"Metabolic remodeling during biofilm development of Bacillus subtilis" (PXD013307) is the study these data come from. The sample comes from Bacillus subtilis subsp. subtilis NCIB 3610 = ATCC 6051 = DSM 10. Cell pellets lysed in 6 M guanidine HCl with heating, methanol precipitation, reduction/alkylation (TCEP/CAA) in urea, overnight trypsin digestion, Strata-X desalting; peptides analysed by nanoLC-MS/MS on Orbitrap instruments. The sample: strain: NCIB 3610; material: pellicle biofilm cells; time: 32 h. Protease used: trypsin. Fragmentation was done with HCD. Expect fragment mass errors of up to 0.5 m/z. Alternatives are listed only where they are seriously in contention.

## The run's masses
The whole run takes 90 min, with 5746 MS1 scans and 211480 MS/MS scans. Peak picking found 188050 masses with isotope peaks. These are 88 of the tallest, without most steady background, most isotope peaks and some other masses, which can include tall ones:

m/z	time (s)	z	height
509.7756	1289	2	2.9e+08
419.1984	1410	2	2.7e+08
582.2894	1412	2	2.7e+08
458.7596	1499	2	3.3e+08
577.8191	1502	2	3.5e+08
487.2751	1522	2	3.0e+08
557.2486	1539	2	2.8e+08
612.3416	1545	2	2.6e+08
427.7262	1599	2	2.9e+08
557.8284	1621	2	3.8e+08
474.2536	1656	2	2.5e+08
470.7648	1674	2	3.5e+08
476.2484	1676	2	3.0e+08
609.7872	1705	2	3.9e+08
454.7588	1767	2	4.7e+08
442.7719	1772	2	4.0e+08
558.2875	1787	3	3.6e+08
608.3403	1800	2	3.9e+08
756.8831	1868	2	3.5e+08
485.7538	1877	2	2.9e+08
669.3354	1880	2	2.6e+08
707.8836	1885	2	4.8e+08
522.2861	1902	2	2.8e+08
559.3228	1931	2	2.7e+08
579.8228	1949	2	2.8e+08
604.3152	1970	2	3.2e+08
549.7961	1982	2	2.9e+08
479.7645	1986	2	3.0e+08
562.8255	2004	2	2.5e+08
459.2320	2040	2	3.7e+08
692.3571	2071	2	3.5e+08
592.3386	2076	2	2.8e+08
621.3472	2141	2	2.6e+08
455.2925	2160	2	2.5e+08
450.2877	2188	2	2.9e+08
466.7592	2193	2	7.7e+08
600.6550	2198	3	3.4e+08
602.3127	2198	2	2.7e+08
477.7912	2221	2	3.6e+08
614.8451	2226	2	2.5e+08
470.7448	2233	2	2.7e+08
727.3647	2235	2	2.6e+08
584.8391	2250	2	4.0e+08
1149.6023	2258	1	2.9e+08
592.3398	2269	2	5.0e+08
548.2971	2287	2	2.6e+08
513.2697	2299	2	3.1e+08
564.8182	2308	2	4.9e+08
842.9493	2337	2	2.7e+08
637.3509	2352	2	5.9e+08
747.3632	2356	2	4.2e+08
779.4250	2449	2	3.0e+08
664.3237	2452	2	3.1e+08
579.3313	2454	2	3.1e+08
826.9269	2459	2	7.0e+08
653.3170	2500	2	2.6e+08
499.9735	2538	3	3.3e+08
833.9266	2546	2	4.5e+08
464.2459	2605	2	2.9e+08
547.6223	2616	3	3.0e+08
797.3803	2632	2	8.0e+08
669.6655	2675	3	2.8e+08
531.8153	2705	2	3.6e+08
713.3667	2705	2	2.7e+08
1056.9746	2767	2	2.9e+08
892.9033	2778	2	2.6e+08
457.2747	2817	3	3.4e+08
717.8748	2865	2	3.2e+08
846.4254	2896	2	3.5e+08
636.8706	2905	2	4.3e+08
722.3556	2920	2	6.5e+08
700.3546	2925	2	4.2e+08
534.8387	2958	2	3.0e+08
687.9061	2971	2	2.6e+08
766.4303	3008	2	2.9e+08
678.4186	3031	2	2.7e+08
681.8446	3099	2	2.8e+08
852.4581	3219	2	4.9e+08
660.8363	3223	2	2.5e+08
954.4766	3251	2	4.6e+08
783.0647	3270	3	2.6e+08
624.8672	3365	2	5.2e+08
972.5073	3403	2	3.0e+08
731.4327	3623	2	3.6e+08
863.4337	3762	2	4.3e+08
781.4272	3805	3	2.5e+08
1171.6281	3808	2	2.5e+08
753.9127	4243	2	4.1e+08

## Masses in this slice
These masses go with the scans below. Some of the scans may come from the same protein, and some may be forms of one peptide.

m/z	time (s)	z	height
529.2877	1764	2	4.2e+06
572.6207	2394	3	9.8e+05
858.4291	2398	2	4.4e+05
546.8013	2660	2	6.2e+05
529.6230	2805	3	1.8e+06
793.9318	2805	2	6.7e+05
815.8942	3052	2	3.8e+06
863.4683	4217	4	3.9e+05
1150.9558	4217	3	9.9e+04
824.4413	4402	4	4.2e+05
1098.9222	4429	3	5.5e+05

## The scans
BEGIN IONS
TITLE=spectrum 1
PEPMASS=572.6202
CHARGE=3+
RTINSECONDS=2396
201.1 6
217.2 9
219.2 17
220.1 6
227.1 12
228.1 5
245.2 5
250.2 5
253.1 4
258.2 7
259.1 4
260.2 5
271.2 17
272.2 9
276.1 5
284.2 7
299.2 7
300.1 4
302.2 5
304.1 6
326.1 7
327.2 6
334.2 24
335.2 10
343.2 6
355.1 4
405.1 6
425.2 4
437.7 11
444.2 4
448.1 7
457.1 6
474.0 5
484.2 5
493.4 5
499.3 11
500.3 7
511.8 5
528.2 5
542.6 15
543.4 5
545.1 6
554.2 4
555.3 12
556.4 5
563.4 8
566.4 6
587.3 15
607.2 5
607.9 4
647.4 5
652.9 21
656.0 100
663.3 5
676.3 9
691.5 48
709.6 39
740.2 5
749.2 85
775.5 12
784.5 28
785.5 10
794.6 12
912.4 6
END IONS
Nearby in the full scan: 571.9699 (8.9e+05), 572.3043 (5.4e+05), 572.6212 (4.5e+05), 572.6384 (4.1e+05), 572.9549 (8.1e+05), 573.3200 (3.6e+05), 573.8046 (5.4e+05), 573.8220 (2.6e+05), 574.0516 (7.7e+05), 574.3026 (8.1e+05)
Possible identities:
  GAGILMC(+57.02)THVLDTAEK: confident
Source protein: Uncharacterized ABC transporter ATP-binding protein YthP (ythP, O34977)
Peak assignments:
276.1 → y2+
676.3 → y6+
775.5 → y7+
912.4 → y8+
587.3 → y10++
652.9 → y11++
709.6 → y12++
794.6 → y14++
299.2 → b4+
258.2 → y2-H2O+
271.2 → a4+

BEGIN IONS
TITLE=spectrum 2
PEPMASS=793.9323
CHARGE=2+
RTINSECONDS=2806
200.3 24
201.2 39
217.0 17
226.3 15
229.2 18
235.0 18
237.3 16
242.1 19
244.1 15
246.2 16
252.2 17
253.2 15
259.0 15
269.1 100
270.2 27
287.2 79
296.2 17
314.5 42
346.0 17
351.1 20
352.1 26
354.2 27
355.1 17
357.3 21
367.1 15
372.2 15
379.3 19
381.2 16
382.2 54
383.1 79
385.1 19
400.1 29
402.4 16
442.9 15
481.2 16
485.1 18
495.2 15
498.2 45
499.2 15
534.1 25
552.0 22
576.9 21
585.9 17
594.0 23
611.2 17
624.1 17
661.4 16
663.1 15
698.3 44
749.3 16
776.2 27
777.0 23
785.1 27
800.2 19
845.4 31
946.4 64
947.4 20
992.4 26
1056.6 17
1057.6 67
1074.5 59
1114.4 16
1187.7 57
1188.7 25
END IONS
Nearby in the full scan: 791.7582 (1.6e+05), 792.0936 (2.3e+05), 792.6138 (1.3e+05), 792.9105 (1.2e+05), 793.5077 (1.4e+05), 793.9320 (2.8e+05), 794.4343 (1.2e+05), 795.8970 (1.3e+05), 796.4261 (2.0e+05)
Possible identities:
  AQSLLQTFSLDHVK: confident
Source protein: Uncharacterized ABC transporter ATP-binding protein YthP (ythP, O34977)
Peak assignments:
246.2 → y2+
383.1 → y3+
498.2 → y4+
611.2 → y5+
698.3 → y6+
845.4 → y7+
946.4 → y8+
1074.5 → y9+
1187.7 → y10+
287.2 → b3+
400.1 → b4+
481.2 → y4-NH3+
269.1 → b3-H2O+
382.2 → b4-H2O+
495.2 → b5-H2O+
372.2 → a4+
785.1 → p-H2O++
499.2 → y4+ isotope
947.4 → y8+ isotope
1188.7 → y10+ isotope

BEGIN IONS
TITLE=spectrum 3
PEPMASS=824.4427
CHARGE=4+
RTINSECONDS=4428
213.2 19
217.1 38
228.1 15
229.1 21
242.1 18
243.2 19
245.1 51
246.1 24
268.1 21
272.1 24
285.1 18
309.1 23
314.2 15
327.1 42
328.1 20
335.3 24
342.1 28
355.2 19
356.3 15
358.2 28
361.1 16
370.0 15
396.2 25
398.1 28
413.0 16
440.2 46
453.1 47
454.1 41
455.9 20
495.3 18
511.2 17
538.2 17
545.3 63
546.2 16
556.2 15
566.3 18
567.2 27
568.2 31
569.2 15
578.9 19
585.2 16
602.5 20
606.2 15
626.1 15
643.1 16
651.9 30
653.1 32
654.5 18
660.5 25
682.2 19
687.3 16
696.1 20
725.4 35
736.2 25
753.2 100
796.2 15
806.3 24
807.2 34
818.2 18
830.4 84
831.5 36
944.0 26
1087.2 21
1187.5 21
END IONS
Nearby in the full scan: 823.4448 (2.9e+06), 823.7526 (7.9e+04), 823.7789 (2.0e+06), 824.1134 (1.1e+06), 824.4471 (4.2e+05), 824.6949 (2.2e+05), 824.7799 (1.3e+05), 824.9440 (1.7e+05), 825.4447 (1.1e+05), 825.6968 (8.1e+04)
Possible identities:
  LMLIQAFLSKPDMYVIDEPFIGLDPISTK: fairly confident
Source protein: Uncharacterized ABC transporter ATP-binding protein YthP (ythP, O34977)
Peak assignments:
335.3 → y3+
545.3 → y5+
660.5 → y6+
830.4 → y8+
1187.5 → y11+
245.1 → b2+
358.2 → b3+
217.1 → a2+
546.2 → y5+ isotope
831.5 → y8+ isotope

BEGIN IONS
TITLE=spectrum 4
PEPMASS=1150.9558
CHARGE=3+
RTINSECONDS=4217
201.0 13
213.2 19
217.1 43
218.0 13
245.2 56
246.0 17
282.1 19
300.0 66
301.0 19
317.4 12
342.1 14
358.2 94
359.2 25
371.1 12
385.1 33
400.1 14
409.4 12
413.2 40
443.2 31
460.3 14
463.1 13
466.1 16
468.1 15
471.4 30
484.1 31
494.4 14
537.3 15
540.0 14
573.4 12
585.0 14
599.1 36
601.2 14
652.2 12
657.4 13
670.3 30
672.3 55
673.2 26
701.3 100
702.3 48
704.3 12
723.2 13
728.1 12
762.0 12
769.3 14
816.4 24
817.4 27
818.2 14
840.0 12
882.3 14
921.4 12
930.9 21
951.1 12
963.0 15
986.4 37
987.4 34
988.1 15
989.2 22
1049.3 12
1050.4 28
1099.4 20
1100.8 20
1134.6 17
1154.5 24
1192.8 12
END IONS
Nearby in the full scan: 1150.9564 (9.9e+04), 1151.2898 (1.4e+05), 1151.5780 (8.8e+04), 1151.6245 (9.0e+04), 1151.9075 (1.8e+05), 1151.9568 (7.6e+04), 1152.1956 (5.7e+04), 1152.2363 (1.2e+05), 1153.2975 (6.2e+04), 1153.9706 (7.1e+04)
Against scan 3, this peptide measures about 156.10 Da heavier. The peaks in common include scan 3's b2+ and b3+. Shifted by that mass: scan 3's y5+ to 701.3 (y6+ here), y6+ to 816.4 (y7+ here), y8+ to 986.4 (y9+ here).
Possible identities:
  LMLIQAFLSKPDMYVIDEPFIGLDPISTKR: fairly confident
Source protein: Uncharacterized ABC transporter ATP-binding protein YthP (ythP, O34977)
Peak assignments:
701.3 → y6+
816.4 → y7+
986.4 → y9+
1099.4 → y10+
672.3 → y12++
245.2 → b2+
358.2 → b3+
471.4 → b4+
599.1 → b5+
670.3 → b6+
817.4 → b7+
573.4 → b10++
652.2 → b6-H2O+
217.1 → a2+
359.2 → b3+ isotope
702.3 → y6+ isotope
818.2 → b7+ isotope

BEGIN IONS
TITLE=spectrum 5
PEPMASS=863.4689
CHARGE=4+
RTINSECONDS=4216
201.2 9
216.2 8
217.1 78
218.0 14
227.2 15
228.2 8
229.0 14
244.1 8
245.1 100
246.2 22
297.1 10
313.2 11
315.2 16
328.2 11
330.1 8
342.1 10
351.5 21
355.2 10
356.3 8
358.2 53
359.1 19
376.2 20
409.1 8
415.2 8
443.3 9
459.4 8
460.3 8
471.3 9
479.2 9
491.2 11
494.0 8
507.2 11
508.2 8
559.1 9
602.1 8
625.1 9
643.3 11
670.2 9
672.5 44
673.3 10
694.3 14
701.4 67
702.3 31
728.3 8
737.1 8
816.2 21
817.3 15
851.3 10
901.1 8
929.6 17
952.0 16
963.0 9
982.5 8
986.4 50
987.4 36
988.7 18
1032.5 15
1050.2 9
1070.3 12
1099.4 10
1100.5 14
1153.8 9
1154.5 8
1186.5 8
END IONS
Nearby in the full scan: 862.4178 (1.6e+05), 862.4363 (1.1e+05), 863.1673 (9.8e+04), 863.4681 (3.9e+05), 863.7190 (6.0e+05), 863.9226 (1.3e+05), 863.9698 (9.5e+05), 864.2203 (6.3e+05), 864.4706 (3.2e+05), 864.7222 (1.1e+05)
The same neutral mass as scan 4, at another charge and at about the same time. Recurring here: scan 4's b2+, b3+, b4+, y6+, y7+, y9+, y10+ and y12++.
Possible identities:
  LMLIQAFLSKPDMYVIDEPFIGLDPISTKR: confident
Source protein: Uncharacterized ABC transporter ATP-binding protein YthP (ythP, O34977)
Peak assignments:
491.2 → y4+
701.4 → y6+
816.2 → y7+
929.6 → y8+
986.4 → y9+
494.0 → y9++
1099.4 → y10+
672.5 → y12++
851.3 → y15++
982.5 → y17++
1153.8 → y20++
245.1 → b2+
358.2 → b3+
471.3 → b4+
217.1 → a2+
330.1 → a3+
737.1 → y13++ or y19+++
702.3 → y6+ isotope
987.4 → y9+ isotope

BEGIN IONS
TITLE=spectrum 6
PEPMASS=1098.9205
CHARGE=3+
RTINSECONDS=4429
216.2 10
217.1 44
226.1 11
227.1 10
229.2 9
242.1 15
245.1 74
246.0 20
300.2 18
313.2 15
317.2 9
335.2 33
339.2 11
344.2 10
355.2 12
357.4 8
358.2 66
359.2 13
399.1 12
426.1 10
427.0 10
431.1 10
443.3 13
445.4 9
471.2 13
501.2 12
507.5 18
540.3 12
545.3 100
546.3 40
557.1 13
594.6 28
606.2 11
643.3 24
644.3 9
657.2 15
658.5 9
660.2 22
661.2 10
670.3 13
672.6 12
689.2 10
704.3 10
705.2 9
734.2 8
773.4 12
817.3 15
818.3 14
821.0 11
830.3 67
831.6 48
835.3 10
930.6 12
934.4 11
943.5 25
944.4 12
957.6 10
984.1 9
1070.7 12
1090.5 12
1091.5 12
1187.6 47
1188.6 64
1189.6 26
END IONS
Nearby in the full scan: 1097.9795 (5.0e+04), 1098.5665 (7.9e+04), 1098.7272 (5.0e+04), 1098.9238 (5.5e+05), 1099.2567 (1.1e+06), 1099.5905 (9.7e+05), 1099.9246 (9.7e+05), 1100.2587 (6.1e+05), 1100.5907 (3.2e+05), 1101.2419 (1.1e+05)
The same neutral mass as scan 3, in a different charge state and at about the same time. The peaks in common include that scan's b2+, b3+, y3+, y5+, y6+, y8+ and y11+.
Possible identities:
  LMLIQAFLSKPDMYVIDEPFIGLDPISTK: confident
Source protein: Uncharacterized ABC transporter ATP-binding protein YthP (ythP, O34977)
Peak assignments:
335.2 → y3+
545.3 → y5+
660.2 → y6+
773.4 → y7+
830.3 → y8+
943.5 → y9+
1090.5 → y10+
1187.6 → y11+
245.1 → b2+
358.2 → b3+
471.2 → b4+
670.3 → b6+
930.6 → b8+
317.2 → y3-H2O+
643.3 → y6-NH3+
217.1 → a2+
817.3 → b7+ or b14-H2O++
359.2 → b3+ isotope
546.3 → y5+ isotope
644.3 → y6-NH3+ isotope
661.2 → y6+ isotope
944.4 → y9+ isotope

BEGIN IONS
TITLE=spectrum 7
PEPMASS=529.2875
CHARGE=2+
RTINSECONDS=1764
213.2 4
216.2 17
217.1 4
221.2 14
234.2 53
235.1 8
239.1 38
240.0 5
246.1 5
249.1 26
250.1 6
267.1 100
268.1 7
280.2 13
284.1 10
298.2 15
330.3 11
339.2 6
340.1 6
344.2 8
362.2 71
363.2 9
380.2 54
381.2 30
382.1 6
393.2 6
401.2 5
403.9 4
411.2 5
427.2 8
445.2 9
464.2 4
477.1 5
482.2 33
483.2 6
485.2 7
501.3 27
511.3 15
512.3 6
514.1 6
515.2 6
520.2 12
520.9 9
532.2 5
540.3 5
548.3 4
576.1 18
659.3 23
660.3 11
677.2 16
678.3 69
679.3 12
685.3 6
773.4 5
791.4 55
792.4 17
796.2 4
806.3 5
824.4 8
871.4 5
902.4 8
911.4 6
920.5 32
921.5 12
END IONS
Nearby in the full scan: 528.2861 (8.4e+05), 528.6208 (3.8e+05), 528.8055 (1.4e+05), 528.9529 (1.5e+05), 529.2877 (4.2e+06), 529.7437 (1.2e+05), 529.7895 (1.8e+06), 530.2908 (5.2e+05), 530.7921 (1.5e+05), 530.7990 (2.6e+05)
Possible identities:
  HELPVTFSK: confident
Source protein: Uncharacterized ABC transporter ATP-binding protein YthP (ythP, O34977)
Peak assignments:
234.2 → y2+
381.2 → y3+
482.2 → y4+
678.3 → y6+
791.4 → y7+
920.5 → y8+
267.1 → b2+
380.2 → b3+
477.1 → b4+
576.1 → b5+
677.2 → b6+
824.4 → b7+
911.4 → b8+
464.2 → y4-H2O+
773.4 → y7-H2O+
902.4 → y8-H2O+
249.1 → b2-H2O+
659.3 → b6-H2O+
806.3 → b7-H2O+
239.1 → a2+
548.3 → a5+
520.2 → p-H2O++
382.1 → y3+ isotope
483.2 → y4+ isotope
679.3 → y6+ isotope
792.4 → y7+ isotope
921.5 → y8+ isotope

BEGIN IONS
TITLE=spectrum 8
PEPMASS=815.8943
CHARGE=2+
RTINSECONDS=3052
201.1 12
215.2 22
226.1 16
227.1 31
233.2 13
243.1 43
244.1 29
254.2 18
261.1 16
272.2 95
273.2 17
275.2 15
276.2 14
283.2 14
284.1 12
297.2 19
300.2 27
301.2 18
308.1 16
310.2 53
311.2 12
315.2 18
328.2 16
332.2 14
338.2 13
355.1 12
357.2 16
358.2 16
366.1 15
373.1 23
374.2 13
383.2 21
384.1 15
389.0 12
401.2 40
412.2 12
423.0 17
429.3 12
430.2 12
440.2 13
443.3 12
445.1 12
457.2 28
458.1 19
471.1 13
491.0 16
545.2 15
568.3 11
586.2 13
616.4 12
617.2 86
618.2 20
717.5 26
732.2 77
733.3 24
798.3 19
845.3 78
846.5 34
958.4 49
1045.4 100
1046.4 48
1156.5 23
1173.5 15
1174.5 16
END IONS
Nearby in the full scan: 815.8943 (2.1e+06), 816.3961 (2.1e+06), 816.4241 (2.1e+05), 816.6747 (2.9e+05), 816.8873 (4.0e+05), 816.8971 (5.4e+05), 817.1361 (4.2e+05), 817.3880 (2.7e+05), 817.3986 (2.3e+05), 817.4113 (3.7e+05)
Possible identities:
  TGLEGQSLLDC(+57.02)FYK: confident
Source protein: Uncharacterized ABC transporter ATP-binding protein YthP (ythP, O34977)
Peak assignments:
310.2 → y2+
457.2 → y3+
617.2 → y4+
732.2 → y5+
845.3 → y6+
958.4 → y7+
1045.4 → y8+
1173.5 → y9+
272.2 → b3+
401.2 → b4+
458.1 → b5+
586.2 → b6+
1174.5 → b11+
383.2 → b4-H2O+
568.3 → b6-H2O+
373.1 → a4+
440.2 → b5-H2O+ or y3-NH3+
1156.5 → b11-H2O+ or y9-NH3+
618.2 → y4+ isotope
733.3 → y5+ isotope
1046.4 → y8+ isotope

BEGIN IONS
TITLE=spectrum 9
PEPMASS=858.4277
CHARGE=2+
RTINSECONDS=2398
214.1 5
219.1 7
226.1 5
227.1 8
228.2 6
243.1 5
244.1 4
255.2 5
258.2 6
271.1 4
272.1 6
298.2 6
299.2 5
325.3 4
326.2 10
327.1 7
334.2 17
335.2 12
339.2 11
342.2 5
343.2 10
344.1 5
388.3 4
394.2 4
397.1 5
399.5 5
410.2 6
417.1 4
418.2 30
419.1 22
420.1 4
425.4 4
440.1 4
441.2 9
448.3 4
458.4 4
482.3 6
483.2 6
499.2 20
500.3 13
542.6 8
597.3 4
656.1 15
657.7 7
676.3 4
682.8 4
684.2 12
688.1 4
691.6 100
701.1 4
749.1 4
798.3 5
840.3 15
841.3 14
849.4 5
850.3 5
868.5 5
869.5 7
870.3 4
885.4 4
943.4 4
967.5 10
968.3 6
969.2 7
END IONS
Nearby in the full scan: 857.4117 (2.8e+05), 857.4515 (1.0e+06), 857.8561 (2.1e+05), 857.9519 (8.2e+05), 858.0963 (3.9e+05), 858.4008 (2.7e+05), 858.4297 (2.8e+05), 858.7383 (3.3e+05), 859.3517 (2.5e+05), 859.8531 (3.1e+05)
Possible identities:
  GAGILMC(+57.02)THVLDTAEK: tentative
Source protein: Uncharacterized ABC transporter ATP-binding protein YthP (ythP, O34977), if the peptide is right
Peak assignments:
448.3 → y4+
676.3 → y6+
258.2 → y2-H2O+
394.2 → b5-H2O+
271.1 → a4+

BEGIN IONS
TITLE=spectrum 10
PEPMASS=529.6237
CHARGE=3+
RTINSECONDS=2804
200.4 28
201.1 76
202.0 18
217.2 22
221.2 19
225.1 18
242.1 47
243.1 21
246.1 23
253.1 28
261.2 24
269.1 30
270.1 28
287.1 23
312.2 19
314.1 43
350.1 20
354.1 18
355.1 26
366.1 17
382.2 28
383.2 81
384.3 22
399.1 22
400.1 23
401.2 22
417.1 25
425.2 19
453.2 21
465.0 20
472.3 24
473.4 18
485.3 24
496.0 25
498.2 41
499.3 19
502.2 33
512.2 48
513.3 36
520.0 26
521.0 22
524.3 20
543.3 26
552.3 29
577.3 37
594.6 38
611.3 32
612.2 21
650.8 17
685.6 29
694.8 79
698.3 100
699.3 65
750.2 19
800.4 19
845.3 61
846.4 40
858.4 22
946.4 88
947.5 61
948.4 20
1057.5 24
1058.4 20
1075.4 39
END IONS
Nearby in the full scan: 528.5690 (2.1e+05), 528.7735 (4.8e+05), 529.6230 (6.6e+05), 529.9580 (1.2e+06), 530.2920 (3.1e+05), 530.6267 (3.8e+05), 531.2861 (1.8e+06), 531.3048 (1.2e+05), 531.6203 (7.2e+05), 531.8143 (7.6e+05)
The same neutral mass as scan 2, at another charge and at about the same time. The peaks in common include scan 2's b4+, y2+, y3+, y4+, y5+, y6+, y7+ and y8+.
Possible identities:
  AQSLLQTFSLDHVK: confident
Source protein: Uncharacterized ABC transporter ATP-binding protein YthP (ythP, O34977)
Peak assignments:
246.1 → y2+
383.2 → y3+
498.2 → y4+
611.3 → y5+
698.3 → y6+
845.3 → y7+
946.4 → y8+
594.6 → y10++
650.8 → y11++
694.8 → y12++
287.1 → b3+
400.1 → b4+
366.1 → y3-NH3+
1057.5 → y9-NH3+
269.1 → b3-H2O+
382.2 → b4-H2O+
485.3 → a5+
384.3 → y3+ isotope
846.4 → y7+ isotope
947.5 → y8+ isotope
1058.4 → y9-NH3+ isotope

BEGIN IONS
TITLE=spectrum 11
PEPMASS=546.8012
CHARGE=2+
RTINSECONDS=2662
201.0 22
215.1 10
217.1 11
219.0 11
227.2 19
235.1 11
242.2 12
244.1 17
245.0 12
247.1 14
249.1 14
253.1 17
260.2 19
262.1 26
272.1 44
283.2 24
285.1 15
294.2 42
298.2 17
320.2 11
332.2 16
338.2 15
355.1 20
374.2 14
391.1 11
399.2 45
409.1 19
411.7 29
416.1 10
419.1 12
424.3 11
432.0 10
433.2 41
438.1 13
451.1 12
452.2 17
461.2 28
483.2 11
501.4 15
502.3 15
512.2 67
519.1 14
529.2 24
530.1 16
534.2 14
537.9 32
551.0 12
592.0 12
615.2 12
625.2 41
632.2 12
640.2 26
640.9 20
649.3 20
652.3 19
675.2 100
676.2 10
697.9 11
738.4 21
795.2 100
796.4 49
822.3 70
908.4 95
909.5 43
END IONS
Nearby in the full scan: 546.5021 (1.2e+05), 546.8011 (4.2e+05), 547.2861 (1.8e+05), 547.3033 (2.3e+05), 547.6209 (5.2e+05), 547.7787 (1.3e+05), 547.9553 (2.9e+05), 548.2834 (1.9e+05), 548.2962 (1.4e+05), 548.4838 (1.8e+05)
Possible identities:
  AILGLSEDFK: confident
Source protein: Uncharacterized ABC transporter ATP-binding protein YthP (ythP, O34977)
Peak assignments:
294.2 → y2+
409.1 → y3+
625.2 → y5+
738.4 → y6+
795.2 → y7+
908.4 → y8+
298.2 → b3+
355.1 → b4+
391.1 → y3-H2O+
537.9 → p-H2O++
796.4 → y7+ isotope
909.5 → y8+ isotope

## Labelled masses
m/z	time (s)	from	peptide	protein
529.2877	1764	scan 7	HELPVTFSK	ythP
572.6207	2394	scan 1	GAGILMC(+57.02)THVLDTAEK	ythP
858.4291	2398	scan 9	GAGILMC(+57.02)THVLDTAEK (uncertain)	ythP, if the peptide is right
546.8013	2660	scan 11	AILGLSEDFK	ythP
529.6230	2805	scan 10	AQSLLQTFSLDHVK	ythP
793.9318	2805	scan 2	AQSLLQTFSLDHVK	ythP
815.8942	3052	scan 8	TGLEGQSLLDC(+57.02)FYK	ythP
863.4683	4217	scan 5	LMLIQAFLSKPDMYVIDEPFIGLDPISTKR	ythP
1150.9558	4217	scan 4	LMLIQAFLSKPDMYVIDEPFIGLDPISTKR	ythP
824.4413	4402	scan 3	LMLIQAFLSKPDMYVIDEPFIGLDPISTK	ythP
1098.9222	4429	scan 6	LMLIQAFLSKPDMYVIDEPFIGLDPISTK	ythP

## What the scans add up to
- Scans 1, 2, 3, 4, 5, 6, 7, 8, 10 and 11: 7 peptides of Uncharacterized ABC transporter ATP-binding protein YthP (ythP, O34977). These scans cover residues 50-59, 106-128, 134-163, 175-190 and 216-229 of its 236 residues. Scan 9 may belong here too.